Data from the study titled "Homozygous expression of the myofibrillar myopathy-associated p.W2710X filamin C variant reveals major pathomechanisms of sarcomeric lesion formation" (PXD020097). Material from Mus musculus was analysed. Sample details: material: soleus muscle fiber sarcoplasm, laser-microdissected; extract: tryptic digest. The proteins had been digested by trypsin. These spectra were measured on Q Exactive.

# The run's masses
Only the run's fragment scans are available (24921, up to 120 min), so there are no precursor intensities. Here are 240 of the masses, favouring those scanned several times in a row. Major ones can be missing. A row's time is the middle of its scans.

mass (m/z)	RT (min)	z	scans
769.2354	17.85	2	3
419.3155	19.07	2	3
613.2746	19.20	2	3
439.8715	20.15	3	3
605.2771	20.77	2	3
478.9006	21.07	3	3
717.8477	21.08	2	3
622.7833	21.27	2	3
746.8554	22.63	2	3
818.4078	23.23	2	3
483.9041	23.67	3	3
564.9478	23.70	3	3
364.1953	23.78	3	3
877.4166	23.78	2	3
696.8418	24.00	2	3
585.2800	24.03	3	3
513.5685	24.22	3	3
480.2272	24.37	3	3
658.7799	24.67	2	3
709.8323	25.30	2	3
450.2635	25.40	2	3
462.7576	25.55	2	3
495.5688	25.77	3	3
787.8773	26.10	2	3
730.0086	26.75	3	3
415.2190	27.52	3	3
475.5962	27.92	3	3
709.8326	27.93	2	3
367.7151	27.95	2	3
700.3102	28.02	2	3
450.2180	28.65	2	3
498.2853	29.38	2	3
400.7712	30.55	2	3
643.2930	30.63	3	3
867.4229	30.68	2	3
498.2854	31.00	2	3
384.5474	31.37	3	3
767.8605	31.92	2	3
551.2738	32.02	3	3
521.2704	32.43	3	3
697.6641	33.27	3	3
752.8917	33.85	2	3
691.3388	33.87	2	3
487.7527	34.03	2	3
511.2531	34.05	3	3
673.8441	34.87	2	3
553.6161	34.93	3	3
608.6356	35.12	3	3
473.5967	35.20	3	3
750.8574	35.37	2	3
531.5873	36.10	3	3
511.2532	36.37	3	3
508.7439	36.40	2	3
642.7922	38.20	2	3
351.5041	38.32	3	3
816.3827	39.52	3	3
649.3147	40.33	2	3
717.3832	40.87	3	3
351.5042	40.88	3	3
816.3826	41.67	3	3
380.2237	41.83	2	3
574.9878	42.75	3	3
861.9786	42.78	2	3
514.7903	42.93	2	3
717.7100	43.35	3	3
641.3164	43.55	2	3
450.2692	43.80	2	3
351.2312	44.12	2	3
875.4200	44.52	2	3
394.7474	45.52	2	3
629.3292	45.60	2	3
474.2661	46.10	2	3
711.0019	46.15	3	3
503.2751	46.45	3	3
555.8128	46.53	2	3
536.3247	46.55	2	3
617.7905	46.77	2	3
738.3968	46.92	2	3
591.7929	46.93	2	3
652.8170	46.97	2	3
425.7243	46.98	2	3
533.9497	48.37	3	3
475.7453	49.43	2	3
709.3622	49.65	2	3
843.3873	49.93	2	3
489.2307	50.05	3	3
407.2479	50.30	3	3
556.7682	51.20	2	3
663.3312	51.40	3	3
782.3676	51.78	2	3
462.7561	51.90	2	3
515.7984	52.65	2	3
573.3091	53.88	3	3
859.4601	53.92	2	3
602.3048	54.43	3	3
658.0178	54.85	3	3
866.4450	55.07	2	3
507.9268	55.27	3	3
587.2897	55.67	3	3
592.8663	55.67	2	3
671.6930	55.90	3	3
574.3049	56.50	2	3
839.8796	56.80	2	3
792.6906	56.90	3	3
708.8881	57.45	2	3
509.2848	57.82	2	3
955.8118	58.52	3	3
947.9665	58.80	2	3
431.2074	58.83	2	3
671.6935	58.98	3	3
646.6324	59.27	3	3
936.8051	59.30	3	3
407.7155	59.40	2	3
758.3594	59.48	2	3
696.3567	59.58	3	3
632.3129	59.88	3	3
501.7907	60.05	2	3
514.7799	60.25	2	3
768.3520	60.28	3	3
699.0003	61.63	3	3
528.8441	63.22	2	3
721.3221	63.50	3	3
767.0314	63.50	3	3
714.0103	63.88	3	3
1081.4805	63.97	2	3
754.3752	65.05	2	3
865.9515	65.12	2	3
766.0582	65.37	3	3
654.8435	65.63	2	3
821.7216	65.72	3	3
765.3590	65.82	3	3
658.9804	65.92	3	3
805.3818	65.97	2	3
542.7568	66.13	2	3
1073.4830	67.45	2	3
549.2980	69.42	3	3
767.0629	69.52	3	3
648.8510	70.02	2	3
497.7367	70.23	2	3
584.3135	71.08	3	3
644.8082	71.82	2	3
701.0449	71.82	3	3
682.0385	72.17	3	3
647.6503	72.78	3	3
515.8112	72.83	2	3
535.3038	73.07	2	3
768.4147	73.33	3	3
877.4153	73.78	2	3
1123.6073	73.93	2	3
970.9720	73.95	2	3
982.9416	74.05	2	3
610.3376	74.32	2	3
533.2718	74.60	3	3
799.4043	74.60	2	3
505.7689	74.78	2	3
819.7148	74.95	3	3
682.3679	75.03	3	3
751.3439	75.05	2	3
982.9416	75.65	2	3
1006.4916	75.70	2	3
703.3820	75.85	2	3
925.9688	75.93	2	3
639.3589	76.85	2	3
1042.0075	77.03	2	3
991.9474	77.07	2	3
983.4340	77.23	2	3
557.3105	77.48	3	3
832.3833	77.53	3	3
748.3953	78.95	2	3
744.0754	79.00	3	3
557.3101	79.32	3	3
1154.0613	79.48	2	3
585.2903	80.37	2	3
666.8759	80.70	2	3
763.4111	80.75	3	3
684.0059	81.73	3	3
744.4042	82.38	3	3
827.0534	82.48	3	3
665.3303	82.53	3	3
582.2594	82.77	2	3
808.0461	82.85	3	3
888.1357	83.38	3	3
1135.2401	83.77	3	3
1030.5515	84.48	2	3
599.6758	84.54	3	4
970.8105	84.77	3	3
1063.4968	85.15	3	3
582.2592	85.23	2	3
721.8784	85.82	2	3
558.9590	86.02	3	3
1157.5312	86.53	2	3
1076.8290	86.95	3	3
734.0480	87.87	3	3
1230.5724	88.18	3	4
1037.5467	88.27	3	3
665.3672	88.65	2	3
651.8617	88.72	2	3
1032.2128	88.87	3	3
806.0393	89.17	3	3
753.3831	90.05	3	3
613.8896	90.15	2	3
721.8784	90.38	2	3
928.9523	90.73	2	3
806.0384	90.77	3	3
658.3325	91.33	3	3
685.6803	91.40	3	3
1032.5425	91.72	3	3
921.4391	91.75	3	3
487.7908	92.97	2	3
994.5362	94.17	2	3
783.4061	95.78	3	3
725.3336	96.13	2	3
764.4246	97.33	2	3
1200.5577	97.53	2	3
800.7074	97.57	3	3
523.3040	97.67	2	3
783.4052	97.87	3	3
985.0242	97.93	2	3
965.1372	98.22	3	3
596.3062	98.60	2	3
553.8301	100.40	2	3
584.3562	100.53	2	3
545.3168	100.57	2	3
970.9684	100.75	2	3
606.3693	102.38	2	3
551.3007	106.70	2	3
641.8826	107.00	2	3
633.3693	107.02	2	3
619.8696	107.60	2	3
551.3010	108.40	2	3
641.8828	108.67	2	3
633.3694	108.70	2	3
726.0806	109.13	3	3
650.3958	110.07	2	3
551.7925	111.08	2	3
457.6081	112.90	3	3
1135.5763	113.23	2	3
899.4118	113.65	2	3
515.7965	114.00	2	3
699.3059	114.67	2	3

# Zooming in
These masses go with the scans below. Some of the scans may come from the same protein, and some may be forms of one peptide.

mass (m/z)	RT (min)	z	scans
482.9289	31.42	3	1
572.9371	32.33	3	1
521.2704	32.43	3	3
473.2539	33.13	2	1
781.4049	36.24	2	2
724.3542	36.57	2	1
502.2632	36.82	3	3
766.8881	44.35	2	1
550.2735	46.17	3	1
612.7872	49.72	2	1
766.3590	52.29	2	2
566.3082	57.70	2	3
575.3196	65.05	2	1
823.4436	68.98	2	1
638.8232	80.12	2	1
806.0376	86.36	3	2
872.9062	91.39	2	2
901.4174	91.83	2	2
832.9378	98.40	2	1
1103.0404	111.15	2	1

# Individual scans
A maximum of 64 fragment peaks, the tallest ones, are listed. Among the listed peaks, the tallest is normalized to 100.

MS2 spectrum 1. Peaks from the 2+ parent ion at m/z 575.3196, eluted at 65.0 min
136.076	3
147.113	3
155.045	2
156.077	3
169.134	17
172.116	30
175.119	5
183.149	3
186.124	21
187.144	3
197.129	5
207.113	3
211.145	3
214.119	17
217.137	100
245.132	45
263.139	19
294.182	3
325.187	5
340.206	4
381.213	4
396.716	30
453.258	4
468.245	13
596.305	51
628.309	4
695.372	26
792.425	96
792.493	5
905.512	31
Marked peaks:
147.113 → y1 +K
294.182 → y2 +F
381.213 → y3 +S
468.245 → y4 +S
596.305 → y6 +GA
695.372 → y7 +V
792.425 → y8 +P
396.716 → y8 2+
905.512 → y9 +L
453.258 → y9 2+
245.132 → b2 +MI
340.206 → b3-H2O
217.137 → a2
169.134 → int(PV-CO)
183.149 → int(LP-CO)
197.129 → int(PV)
211.145 → int(LP)
325.187 → int(PVGA)
Likeliest peptide: MILPVGASSFK
Assignment confidence: near certain
From: Beta-enolase (Eno3, P21550)

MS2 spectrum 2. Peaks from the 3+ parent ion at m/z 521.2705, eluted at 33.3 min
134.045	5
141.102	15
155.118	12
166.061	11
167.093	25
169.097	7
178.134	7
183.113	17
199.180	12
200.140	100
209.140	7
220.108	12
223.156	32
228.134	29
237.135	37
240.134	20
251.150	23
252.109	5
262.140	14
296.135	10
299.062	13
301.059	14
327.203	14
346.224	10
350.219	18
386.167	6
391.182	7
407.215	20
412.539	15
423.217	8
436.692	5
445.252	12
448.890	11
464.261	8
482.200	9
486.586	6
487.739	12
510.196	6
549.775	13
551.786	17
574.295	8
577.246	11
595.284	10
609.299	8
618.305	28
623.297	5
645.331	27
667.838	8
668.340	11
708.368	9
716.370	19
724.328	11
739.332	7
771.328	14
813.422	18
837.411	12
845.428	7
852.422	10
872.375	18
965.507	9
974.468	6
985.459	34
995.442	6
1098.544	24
Marked peaks:
134.045 → y1 +D
262.140 → y2 +K
391.182 → y3 +E
577.246 → y5 +GE
771.328 → y6 +H(cam)
386.167 → y6 2+
872.375 → y7 +T
436.692 → y7 2+
985.459 → y8 +I
1098.544 → y9 +I
549.775 → y9 2+
618.305 → y10 2+ +H
412.539 → y10 3+
667.838 → y11 2+ +V
228.134 → b2 +NL
327.203 → b3 +V
464.261 → b4 +H
609.299 → y10-H2O 2+
200.140 → a2
350.219 → int(LVH)
482.200 → int(TH(cam)GE)
510.196 → int(H(cam)GEE)
668.340 → y11 2+ 13C
Likeliest peptide: NLVHIITH(cam)GEEKD
Assignment confidence: likely
From: Myosin regulatory light chain 2, ventricular/cardiac muscle isoform (Myl2, P51667), if the peptide is right

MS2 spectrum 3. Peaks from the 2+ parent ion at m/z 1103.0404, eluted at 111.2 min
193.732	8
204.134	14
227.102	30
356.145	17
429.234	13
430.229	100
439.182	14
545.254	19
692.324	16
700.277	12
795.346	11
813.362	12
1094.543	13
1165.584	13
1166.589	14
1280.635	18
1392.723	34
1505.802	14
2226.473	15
Marked peaks:
204.134 → y2 +GK
430.229 → y4 +PE
545.254 → y5 +D
692.324 → y6 +F
1094.543 → y9 +FK(fo)V
1165.584 → y10 +A
1392.723 → y12 +LN
1505.802 → y13 +I
700.277 → b7
813.362 → b8 +I
795.346 → b8-H2O
227.102 → int(PE)
356.145 → int(PEE)
1166.589 → y10 13C
Likeliest peptide: GADPEETILNAFK(fo)VFDPEGK
Assignment confidence: toss-up
From: Myosin regulatory light chain 2, ventricular/cardiac muscle isoform (Myl2, P51667), if the peptide is right

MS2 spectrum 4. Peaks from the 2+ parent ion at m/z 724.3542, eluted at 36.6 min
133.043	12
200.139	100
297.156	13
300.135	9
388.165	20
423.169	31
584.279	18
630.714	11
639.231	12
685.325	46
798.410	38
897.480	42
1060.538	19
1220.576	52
Marked peaks:
584.279 → y5
685.325 → y6 +T
798.410 → y7 +I
897.480 → y8 +V
1060.538 → y9 +Y
1220.576 → y10 +C(cam)
388.165 → b3 +NIC(cam)
200.139 → a2
423.169 → int(C(cam)YV)
133.043 → C(cam) immonium
Likeliest peptide: NIC(cam)YVITH(cam)GDAK
Assignment confidence: toss-up
Also possible: NIC(cam)YVITHGD(cam)AK, long shot
From: Myosin regulatory light chain 11 (Myl11, P97457), if the peptide is right

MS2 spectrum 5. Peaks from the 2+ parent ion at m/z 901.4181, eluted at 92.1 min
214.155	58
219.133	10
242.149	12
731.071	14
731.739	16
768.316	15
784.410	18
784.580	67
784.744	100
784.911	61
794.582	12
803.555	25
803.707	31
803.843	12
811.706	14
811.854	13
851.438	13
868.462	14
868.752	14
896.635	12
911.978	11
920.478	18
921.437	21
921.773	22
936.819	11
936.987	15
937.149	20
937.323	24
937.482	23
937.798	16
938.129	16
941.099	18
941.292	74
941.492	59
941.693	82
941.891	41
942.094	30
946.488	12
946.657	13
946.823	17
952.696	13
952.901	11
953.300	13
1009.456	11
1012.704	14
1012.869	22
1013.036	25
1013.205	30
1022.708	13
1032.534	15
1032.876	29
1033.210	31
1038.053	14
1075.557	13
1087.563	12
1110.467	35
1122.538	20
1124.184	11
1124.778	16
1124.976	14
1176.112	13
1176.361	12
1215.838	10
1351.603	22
Marked peaks:
219.133 → y2 +SI
242.149 → b2 +(cam)-AI
1009.456 → b9
1122.538 → b10 +L
1351.603 → b12 +ND
214.155 → a2
Likeliest peptide: (cam)-AISDELDHALNDMTSI
Assignment confidence: toss-up
From: Tropomyosin alpha-3 chain (Tpm3, P21107), if the peptide is right

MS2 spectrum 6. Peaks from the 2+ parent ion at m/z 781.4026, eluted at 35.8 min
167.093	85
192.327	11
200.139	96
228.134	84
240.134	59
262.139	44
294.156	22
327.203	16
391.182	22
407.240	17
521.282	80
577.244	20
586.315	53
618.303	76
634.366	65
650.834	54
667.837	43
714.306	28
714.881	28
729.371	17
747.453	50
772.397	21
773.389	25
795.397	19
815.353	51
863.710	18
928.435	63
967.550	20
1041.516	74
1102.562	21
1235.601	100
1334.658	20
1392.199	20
Marked peaks:
262.139 → y2 +KD
391.182 → y3 +E
577.244 → y5 +GE
714.306 → y6 +H
815.353 → y7 +T
928.435 → y8 +I
1041.516 → y9 +I
1235.601 → y10 +H(cam)
618.303 → y10 2+
1334.658 → y11 +V
667.837 → y11 2+
228.134 → b2 +NL
327.203 → b3 +V
521.282 → b4 +H(cam)
634.366 → b5 +I
747.453 → b6 +I
586.315 → b10 2+
650.834 → b11 2+ +E
714.881 → b12 2+ +K
967.550 → b8-H2O
200.139 → a2
772.397 → p-H2O 2+
294.156 → int(VH(cam))
407.240 → int(LVH(cam))
Likeliest peptide: NLVH(cam)IITHGEEKD
Assignment confidence: very likely
From: Myosin regulatory light chain 2, ventricular/cardiac muscle isoform (Myl2, P51667)

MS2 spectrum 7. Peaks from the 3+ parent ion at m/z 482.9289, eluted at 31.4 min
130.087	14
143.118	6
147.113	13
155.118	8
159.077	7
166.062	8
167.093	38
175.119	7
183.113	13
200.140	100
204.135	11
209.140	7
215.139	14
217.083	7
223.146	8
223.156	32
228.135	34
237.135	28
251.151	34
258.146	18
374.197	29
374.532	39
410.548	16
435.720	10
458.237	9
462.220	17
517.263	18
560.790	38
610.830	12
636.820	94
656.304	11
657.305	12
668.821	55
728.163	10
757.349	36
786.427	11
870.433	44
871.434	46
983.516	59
Compared with scan 6, this peptide measures about 115.03 Da lighter. The peaks in common include that scan's b2. Moved by the same mass, divided by the ion's charge: scan 6's y2 to 147.113 (y1 here), y5 to 462.220 (y4 here), y10 2+ to 560.790 (y9 2+ here).
Marked peaks:
147.113 → y1 +K
462.220 → y4 +GEE
656.304 → y5 +H(cam)
757.349 → y6 +T
870.433 → y7 +I
435.720 → y7 2+
983.516 → y8 +I
560.790 → y9 2+ +H
374.197 → y9 3+
228.135 → b2 +NL
130.087 → y1-NH3
258.146 → y2-H2O
200.140 → a2
209.140 → int(VH-CO)
215.139 → int(IT)
223.156 → int(HI-CO)
237.135 → int(VH)
251.151 → int(HI)
374.532 → y9 3+ 13C
871.434 → y7 13C
Likeliest peptide: NLVHIITH(cam)GEEK
Assignment confidence: likely
From: Myosin regulatory light chain 2, ventricular/cardiac muscle isoform (Myl2, P51667), if the peptide is right

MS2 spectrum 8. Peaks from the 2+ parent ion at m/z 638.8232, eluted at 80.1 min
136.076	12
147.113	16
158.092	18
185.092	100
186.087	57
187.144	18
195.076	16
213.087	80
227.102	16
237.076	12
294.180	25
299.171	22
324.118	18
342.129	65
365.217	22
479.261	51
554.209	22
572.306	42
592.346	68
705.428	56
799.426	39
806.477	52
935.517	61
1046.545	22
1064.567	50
Marked peaks:
147.113 → y1 +K
294.180 → y2 +F
365.217 → y3 +A
479.261 → y4 +N
592.346 → y5 +L
705.428 → y6 +I
806.477 → y7 +T
935.517 → y8 +E
1064.567 → y9 +E
213.087 → b2 +DP
342.129 → b3 +E
1046.545 → y9-H2O
572.306 → y10-H2O 2+
195.076 → b2-H2O
324.118 → b3-H2O
554.209 → b5-H2O
185.092 → a2
158.092 → int(NA-CO)
186.087 → int(NA)
227.102 → int(PE)
299.171 → int(LNA)
Likeliest peptide: DPEETILNAFK
Assignment confidence: near certain
From: Myosin regulatory light chain 2, ventricular/cardiac muscle isoform (Myl2, P51667)

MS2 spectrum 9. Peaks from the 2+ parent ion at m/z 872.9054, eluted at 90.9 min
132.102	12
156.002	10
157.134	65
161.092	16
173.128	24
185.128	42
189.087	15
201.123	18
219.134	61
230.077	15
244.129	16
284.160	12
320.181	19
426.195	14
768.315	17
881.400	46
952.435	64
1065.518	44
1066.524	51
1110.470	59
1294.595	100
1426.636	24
Marked peaks:
132.102 → y1 +I
219.134 → y2 +S
320.181 → y3 +T
185.128 → b2 +AI
881.400 → b8
952.435 → b9 +A
1065.518 → b10 +L
1294.595 → b12 +ND
201.123 → y2-H2O
157.134 → a2
161.092 → int(TS-CO)
189.087 → int(TS)
230.077 → int(ND)
1066.524 → b10 13C
Likeliest peptide: AISDELDHALNDMTSI
Assignment confidence: near certain
From: Tropomyosin alpha-3 chain (Tpm3, P21107)

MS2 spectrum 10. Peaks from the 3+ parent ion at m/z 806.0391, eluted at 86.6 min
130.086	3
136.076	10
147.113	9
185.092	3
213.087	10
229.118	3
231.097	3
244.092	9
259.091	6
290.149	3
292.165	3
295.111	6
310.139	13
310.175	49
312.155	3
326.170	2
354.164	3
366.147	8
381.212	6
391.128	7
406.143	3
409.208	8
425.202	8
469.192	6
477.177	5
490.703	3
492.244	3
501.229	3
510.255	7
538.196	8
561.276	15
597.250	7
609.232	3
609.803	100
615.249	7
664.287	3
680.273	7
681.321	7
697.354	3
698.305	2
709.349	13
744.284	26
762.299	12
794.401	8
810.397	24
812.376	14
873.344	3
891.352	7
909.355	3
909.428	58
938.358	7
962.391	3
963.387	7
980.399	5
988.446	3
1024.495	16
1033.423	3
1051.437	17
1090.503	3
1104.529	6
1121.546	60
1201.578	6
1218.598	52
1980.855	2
Marked peaks:
147.113 → y1 +K
310.175 → y2 +Y
425.202 → y3 +D
709.349 → y6 +GNL
810.397 → y7 +T
1024.495 → y9 +DV
1121.546 → y10 +P
561.276 → y10 2+
1218.598 → y11 +P
609.803 → y11 2+
259.091 → b2 +EE
762.299 → b6
980.399 → b8 +FA
1051.437 → b9 +A
130.086 → y1-NH3
292.165 → y2-H2O
1201.578 → y11-NH3
354.164 → b3-H2O
469.192 → b4-H2O
597.250 → b5-H2O
744.284 → b6-H2O
891.352 → b7-H2O
962.391 → b8-H2O
1033.423 → b9-H2O
231.097 → a2
185.092 → int(PD-CO)
213.087 → int(PD)
229.118 → int(ID)
244.092 → int(DQ)
290.149 → int(FAA)
295.111 → int(M(ox)F)
310.139 → int(PPD)
312.155 → int(PDV)
366.147 → int(M(ox)FA)
391.128 → int(DQM(ox))
409.208 → int(PPDV)
510.255 → int(PPDVT)
538.196 → int(DQM(ox)F)
136.076 → Y immonium
Likeliest peptide: EEIDQM(ox)FAAFPPDVTGNLDYK
Assignment confidence: near certain
From: Myosin regulatory light chain 2, ventricular/cardiac muscle isoform (Myl2, P51667)

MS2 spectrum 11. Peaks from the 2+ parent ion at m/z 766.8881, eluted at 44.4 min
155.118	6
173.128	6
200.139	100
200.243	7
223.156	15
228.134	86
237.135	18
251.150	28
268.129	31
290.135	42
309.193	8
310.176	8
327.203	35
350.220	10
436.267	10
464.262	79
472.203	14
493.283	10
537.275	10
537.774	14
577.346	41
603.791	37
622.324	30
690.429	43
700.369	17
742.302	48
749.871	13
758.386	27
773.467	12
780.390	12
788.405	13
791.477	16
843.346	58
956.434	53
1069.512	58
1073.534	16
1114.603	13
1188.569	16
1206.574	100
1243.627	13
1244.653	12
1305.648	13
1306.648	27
Compared with scan 6, this peptide measures about 29.03 Da lighter. Recurring here: scan 6's b2 and b3. Shifted by that mass, divided by the ion's charge: scan 6's b12 2+ to 700.369, y10 to 1206.574, y10 2+ to 603.791, y11 to 1305.648.
Marked peaks:
290.135 → y2 +K(fo)D
742.302 → y6
843.346 → y7 +T
956.434 → y8 +I
1069.512 → y9 +I
1206.574 → y10 +H
603.791 → y10 2+
1305.648 → y11 +V
228.134 → b2 +NL
327.203 → b3 +V
464.262 → b4 +H
577.346 → b5 +I
690.429 → b6 +I
791.477 → b7 +T
493.283 → b9 2+ +HG
1114.603 → b10 +E
622.324 → b11 2+ +E
700.369 → b12 2+ +K(fo)
1188.569 → y10-H2O
309.193 → b3-H2O
310.176 → b3-NH3
773.467 → b7-H2O
200.139 → a2
436.267 → a4
223.156 → int(HI-CO)
237.135 → int(VH)
251.150 → int(HI)
350.220 → int(LVH)
472.203 → int(GEEK(fo))
Likeliest peptide: NLVHIITHGEEK(fo)D
Assignment confidence: very likely
From: Myosin regulatory light chain 2, ventricular/cardiac muscle isoform (Myl2, P51667)

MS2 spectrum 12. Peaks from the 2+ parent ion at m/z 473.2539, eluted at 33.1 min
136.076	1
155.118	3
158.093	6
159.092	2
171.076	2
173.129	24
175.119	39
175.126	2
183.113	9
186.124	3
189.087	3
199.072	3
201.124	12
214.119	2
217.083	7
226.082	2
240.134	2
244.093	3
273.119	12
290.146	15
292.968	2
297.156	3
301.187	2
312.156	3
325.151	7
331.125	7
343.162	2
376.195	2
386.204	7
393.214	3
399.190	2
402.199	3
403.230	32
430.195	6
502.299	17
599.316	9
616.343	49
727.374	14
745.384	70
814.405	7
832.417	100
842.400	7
Marked peaks:
175.119 → y1 +R
290.146 → y2 +D
403.230 → y3 +I
502.299 → y4 +V
616.343 → y5 +N
745.384 → y6 +E
832.417 → y7 +S
201.124 → b2 +LS
158.093 → y1-NH3
273.119 → y2-NH3
386.204 → y3-NH3
599.316 → y5-NH3
727.374 → y6-H2O
814.405 → y7-H2O
183.113 → b2-H2O
312.156 → b3-H2O
173.129 → a2
186.124 → int(NV-CO)
189.087 → int(SE-CO)
199.072 → int(SE-H2O)
214.119 → int(NV)
217.083 → int(SE)
226.082 → int(EN-H2O)
244.093 → int(EN)
325.151 → int(ENV-H2O)
331.125 → int(SEN)
343.162 → int(ENV)
430.195 → int(SENV)
Likeliest peptide: LSENVIDR
Assignment confidence: near certain
From: MICOS complex subunit Mic19 (Chchd3, Q9CRB9)

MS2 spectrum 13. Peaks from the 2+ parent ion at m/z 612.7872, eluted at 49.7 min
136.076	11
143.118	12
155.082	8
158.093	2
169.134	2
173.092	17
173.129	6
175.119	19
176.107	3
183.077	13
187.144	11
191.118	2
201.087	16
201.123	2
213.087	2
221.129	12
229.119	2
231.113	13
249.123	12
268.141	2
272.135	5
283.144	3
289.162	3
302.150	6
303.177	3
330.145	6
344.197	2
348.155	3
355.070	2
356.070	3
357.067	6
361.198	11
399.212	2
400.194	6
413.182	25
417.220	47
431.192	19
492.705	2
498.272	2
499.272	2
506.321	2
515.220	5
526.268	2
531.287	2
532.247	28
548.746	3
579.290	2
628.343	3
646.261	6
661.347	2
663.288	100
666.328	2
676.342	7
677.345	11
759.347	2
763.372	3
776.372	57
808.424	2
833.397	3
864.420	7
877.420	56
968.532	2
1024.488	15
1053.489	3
Marked peaks:
175.119 → y1 +R
289.162 → y2 +N
417.220 → y3 +Q
532.247 → y4 +D
663.288 → y5 +M
776.372 → y6 +I
877.420 → y7 +T
1024.488 → y8 +F
201.087 → b2 +EA
348.155 → b3 +F
158.093 → y1-NH3
272.135 → y2-NH3
399.212 → y3-H2O
400.194 → y3-NH3
515.220 → y4-NH3
646.261 → y5-NH3
759.347 → y6-NH3
183.077 → b2-H2O
330.145 → b3-H2O
431.192 → b4-H2O
173.092 → a2
221.129 → int(FT-CO)
231.113 → int(FT-H2O)
249.123 → int(FT)
Likeliest peptide: EAFTIMDQNR
Assignment confidence: near certain
From: Myosin regulatory light chain 2, ventricular/cardiac muscle isoform (Myl2, P51667) (or a close relative)

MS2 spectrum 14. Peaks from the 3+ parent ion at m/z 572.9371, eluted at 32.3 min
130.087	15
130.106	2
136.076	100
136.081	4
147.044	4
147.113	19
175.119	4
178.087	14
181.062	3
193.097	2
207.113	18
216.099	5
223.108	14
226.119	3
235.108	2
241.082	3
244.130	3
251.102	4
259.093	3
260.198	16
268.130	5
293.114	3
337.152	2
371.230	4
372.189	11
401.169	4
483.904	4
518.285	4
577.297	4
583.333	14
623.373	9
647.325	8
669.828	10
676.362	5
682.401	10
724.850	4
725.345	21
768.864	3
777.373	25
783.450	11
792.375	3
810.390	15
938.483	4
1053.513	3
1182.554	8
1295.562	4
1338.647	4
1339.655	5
Marked peaks:
147.113 → y1 +K
260.198 → y2 +I
518.285 → y4 +EE
647.325 → y5 +E
810.390 → y6 +Y
938.483 → y7 +K
1053.513 → y8 +D
1182.554 → y9 +E
1338.647 → y10 +K(fo)
669.828 → y10 2+
777.373 → y12 2+ +SQ
251.102 → b2 +YS
268.130 → b4 2+ +QK(fo)
130.087 → y1-NH3
371.230 → y3-H2O
792.375 → y6-H2O
724.850 → y11-H2O 2+
725.345 → y11-NH3 2+
768.864 → y12-NH3 2+
223.108 → a2
216.099 → int(SQ)
241.082 → int(EE-H2O)
244.130 → int(DK)
259.093 → int(EE)
293.114 → int(YE)
372.189 → int(SQK(fo))
401.169 → int(K(fo)ED)
136.076 → Y immonium
1339.655 → y10 13C
Likeliest peptide: YSQK(fo)EDKYEEEIK
Assignment confidence: very likely
From: Tropomyosin alpha-3 chain (Tpm3, P21107) (or a close relative)

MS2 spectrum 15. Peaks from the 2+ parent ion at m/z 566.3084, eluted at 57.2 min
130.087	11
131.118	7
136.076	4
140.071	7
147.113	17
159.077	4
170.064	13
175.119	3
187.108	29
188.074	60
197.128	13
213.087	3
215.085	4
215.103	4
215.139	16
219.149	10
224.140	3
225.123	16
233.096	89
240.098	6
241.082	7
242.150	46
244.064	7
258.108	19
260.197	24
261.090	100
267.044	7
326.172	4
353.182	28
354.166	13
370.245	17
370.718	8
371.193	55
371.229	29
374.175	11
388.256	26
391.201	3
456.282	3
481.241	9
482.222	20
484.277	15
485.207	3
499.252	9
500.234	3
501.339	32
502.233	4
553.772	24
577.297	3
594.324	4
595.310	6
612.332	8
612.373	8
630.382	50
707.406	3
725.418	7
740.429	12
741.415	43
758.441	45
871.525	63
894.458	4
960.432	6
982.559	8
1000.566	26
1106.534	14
Marked peaks:
147.113 → y1 +K
260.197 → y2 +L
388.256 → y3 +Q
501.339 → y4 +I
630.382 → y5 +E
758.441 → y6 +Q
871.525 → y7 +L
1000.566 → y8 +E
261.090 → b2 +ME
374.175 → b3 +L
502.233 → b4 +Q
130.087 → y1-NH3
370.245 → y3-H2O
371.229 → y3-NH3
612.373 → y5-H2O
740.429 → y6-H2O
741.415 → y6-NH3
370.718 → y6-H2O 2+
982.559 → y8-H2O
485.207 → b4-NH3
233.096 → a2
240.098 → int(QE-H2O)
242.150 → int(LQ)
258.108 → int(QE)
353.182 → int(ELQ-H2O)
371.193 → int(ELQ)
484.277 → int(LQEI)
499.252 → int(QEIQ)
500.234 → int(ELQE)
Likeliest peptide: MELQEIQLK
Assignment confidence: toss-up
Also possible: MEIQEIQLK, toss-up
From: Tropomyosin alpha-3 chain (Tpm3, P21107) (or a close relative)

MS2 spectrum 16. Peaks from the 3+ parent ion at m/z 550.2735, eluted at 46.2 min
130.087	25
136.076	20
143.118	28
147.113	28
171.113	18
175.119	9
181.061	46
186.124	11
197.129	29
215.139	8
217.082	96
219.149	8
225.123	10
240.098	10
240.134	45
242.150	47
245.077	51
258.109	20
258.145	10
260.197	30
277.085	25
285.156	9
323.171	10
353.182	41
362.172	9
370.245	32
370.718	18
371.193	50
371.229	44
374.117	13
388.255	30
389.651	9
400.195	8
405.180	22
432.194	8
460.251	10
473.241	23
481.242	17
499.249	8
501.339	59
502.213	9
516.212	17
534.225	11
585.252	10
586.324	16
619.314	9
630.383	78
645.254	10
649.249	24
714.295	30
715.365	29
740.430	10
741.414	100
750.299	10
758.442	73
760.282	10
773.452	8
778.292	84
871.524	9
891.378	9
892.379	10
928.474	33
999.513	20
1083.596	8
Marked peaks:
147.113 → y1 +K
260.197 → y2 +L
388.255 → y3 +Q
501.339 → y4 +I
630.383 → y5 +E
758.442 → y6 +Q
871.524 → y7 +L
245.077 → b2 +DE
374.117 → b3 +E
502.213 → b4 +K
649.249 → b5 +M(ox)
778.292 → b6 +E
389.651 → b6 2+
891.378 → b7 +L
130.087 → y1-NH3
370.245 → y3-H2O
371.229 → y3-NH3
740.430 → y6-H2O
741.414 → y6-NH3
370.718 → y6-H2O 2+
585.252 → b5-CH4SO
714.295 → b6-CH4SO
760.282 → b6-H2O
217.082 → a2
750.299 → a6
240.098 → int(QE-H2O)
240.134 → int(EK-H2O)
242.150 → int(LQ)
258.109 → int(QE)
258.145 → int(EK)
277.085 → int(M(ox)E)
353.182 → int(ELQ-H2O)
371.193 → int(ELQ)
405.180 → int(EKM(ox))
499.249 → int(QEIQ)
534.225 → int(EEKM(ox))
892.379 → b7 13C
Likeliest peptide: DEEKM(ox)ELQEIQLK
Assignment confidence: toss-up
Also possible: DEEKM(ox)EIQEIQLK, toss-up
From: Tropomyosin alpha-3 chain (Tpm3, P21107) (or a close relative)

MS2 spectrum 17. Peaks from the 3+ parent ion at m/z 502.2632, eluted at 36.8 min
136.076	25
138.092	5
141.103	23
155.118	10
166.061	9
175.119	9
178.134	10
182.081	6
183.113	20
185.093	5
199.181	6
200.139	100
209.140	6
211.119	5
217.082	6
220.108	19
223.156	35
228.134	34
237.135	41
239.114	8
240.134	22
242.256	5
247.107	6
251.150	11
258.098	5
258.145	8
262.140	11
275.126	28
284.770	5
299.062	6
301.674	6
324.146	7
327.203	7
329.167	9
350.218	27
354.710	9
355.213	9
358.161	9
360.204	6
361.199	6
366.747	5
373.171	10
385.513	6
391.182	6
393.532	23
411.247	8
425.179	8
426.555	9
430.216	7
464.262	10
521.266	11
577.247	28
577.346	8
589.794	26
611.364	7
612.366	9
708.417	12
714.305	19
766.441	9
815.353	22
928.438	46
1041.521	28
Against scan 6, this peptide measures about 57.02 Da lighter. The peaks in common include that scan's b3, y2, y3, y5, y6, y7, y8 and y9. Shifted by that mass, divided by the ion's charge: scan 6's b4 to 464.262, b5 to 577.346, y10 2+ to 589.794.
Marked peaks:
262.140 → y2 +KD
391.182 → y3 +E
577.247 → y5 +GE
714.305 → y6 +H
815.353 → y7 +T
928.438 → y8 +I
1041.521 → y9 +I
521.266 → y9 2+
589.794 → y10 2+ +H
393.532 → y10 3+
426.555 → y11 3+ +V
228.134 → b2 +NL
327.203 → b3 +V
464.262 → b4 +H
577.346 → b5 +I
373.171 → y3-H2O
200.139 → a2
209.140 → int(VH-CO)
211.119 → int(TH-CO)
223.156 → int(HI-CO)
237.135 → int(VH)
239.114 → int(TH)
240.134 → int(EK-H2O)
251.150 → int(HI)
258.145 → int(EK)
350.218 → int(LVH)
425.179 → int(THGE)
Likeliest peptide: NLVHIITHGEEKD
Assignment confidence: near certain
From: Myosin regulatory light chain 2, ventricular/cardiac muscle isoform (Myl2, P51667)

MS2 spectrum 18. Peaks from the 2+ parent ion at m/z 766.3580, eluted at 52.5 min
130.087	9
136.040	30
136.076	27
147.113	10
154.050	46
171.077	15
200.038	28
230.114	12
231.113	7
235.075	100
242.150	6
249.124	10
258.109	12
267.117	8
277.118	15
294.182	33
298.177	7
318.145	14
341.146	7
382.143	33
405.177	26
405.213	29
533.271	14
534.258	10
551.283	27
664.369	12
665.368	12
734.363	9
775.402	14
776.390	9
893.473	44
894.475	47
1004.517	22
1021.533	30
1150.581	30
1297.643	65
Marked peaks:
147.113 → y1 +K
294.182 → y2 +F
551.283 → y4 +QE
664.369 → y5 +I
893.473 → y7 +TQ
1021.533 → y8 +Q
1150.581 → y9 +E
1297.643 → y10 +F
235.075 → b2 +SM(ox)
382.143 → b3 +F
130.087 → y1-NH3
405.213 → y3-H2O
533.271 → y4-H2O
534.258 → y4-NH3
775.402 → y6-NH3
171.077 → b2-CH4SO
318.145 → b3-CH4SO
734.363 → p-CH4SO 2+
230.114 → int(QT)
242.150 → int(QI)
249.124 → int(FE-CO)
258.109 → int(EQ)
277.118 → int(FE)
405.177 → int(FEQ)
894.475 → y7 13C
Likeliest peptide: SM(ox)FEQTQIQEFK
Assignment confidence: near certain
From: Myosin regulatory light chain 2, ventricular/cardiac muscle isoform (Myl2, P51667)

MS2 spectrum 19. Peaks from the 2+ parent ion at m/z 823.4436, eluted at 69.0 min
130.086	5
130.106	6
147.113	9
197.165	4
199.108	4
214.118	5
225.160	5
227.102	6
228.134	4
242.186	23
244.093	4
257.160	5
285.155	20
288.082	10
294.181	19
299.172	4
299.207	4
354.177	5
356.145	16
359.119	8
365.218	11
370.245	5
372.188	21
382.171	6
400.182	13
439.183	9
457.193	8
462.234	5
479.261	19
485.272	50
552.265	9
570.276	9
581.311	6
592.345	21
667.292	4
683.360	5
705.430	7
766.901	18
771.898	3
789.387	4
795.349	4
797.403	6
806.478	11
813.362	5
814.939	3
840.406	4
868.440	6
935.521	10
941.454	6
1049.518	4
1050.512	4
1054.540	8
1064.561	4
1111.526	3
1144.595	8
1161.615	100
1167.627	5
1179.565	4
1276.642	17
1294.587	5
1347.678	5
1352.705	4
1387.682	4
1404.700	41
Against scan 8, the neutral mass is about 369.24 Da heavier. Recurring here: that scan's y2, y3, y4, y5, y6, y7, y8 and y9.
Marked peaks:
147.113 → y1 +K
294.181 → y2 +F
365.218 → y3 +A
479.261 → y4 +N
592.345 → y5 +L
705.430 → y6 +I
806.478 → y7 +T
935.521 → y8 +E
1064.561 → y9 +E
1161.615 → y10 +P
581.311 → y10 2+
1276.642 → y11 +D
1347.678 → y12 +A
1404.700 → y13 +G
766.901 → y14 2+ +K
242.186 → b2 +LK
299.207 → b3 +G
370.245 → b4 +A
485.272 → b5 +D
840.406 → b8 +PEE
941.454 → b9 +T
1054.540 → b10 +I
1167.627 → b11 +L
1352.705 → b13 +NA
130.086 → y1-NH3
462.234 → y4-NH3
1144.595 → y10-NH3
1387.682 → y13-NH3
225.160 → b2-NH3
199.108 → int(PE-CO)
227.102 → int(PE)
228.134 → int(LN)
244.093 → int(GAD)
257.160 → int(KGA)
299.172 → int(LNA)
356.145 → int(PEE)
372.188 → int(KGAD)
457.193 → int(PEET)
570.276 → int(PEETI)
683.360 → int(PEETIL)
Likeliest peptide: LKGADPEETILNAFK
Assignment confidence: near certain
From: Myosin regulatory light chain 2, ventricular/cardiac muscle isoform (Myl2, P51667)

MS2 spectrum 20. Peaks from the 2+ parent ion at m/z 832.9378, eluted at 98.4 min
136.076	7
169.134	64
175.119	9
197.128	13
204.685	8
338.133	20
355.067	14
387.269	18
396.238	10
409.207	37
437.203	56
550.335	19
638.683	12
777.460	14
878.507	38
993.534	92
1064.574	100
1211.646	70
Marked peaks:
175.119 → y1 +R
387.269 → y3 +VL
550.335 → y4 +Y
777.460 → y6 +NL
878.507 → y7 +T
993.534 → y8 +D
1064.574 → y9 +A
1211.646 → y10 +F
338.133 → b3-NH3
437.203 → b4-NH3
169.134 → int(PV-CO)
197.128 → int(PV)
136.076 → Y immonium
Likeliest peptide: QEPVFADTNLYVLR
Assignment confidence: near certain
From: Histone-lysine N-methyltransferase Smyd1 (Smyd1, P97443)

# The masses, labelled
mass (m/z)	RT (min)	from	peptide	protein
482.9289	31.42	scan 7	NLVHIITH(cam)GEEK (uncertain)	Myl2, if the peptide is right
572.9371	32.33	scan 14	YSQK(fo)EDKYEEEIK	Tpm3 (or a close relative)
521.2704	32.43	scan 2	NLVHIITH(cam)GEEKD (uncertain)	Myl2, if the peptide is right
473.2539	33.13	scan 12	LSENVIDR	Chchd3
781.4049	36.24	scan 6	NLVH(cam)IITHGEEKD	Myl2
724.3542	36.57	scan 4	NIC(cam)YVITH(cam)GDAK (uncertain)	Myl11, if the peptide is right
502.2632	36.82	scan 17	NLVHIITHGEEKD	Myl2
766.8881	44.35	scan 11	NLVHIITHGEEK(fo)D	Myl2
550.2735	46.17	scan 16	DEEKM(ox)ELQEIQLK (I or L uncertain)	Tpm3 (or a close relative)
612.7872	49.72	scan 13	EAFTIMDQNR	Myl2 (or a close relative)
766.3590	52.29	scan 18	SM(ox)FEQTQIQEFK	Myl2
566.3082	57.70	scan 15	MELQEIQLK (I or L uncertain)	Tpm3 (or a close relative)
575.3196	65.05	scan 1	MILPVGASSFK	Eno3
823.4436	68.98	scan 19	LKGADPEETILNAFK	Myl2
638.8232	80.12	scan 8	DPEETILNAFK	Myl2
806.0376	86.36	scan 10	EEIDQM(ox)FAAFPPDVTGNLDYK	Myl2
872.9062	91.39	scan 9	AISDELDHALNDMTSI	Tpm3
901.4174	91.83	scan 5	(cam)-AISDELDHALNDMTSI (only a guess)	Tpm3, if the peptide is right
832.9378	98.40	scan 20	QEPVFADTNLYVLR	Smyd1
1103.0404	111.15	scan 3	GADPEETILNAFK(fo)VFDPEGK (only a guess)	Myl2, if the peptide is right

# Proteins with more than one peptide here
- Scans 6, 8, 10, 11, 13, 17, 18 and 19: 6 peptides of Myosin regulatory light chain 2, ventricular/cardiac muscle isoform (Myl2, P51667). These scans cover residues 19-40, 90-104 and 133-166 of its 166 residues. 1 of the peptides could also come from a close relative. Scans 2, 3 and 7 may belong here too.
- Scans 9, 14, 15 and 16: 4 peptides of Tropomyosin alpha-3 chain (Tpm3, P21107). These scans cover residues 138-150, 215-227 and 270-285 of its 285 residues. 3 of the peptides could also come from a close relative. Scan 5 may belong here too.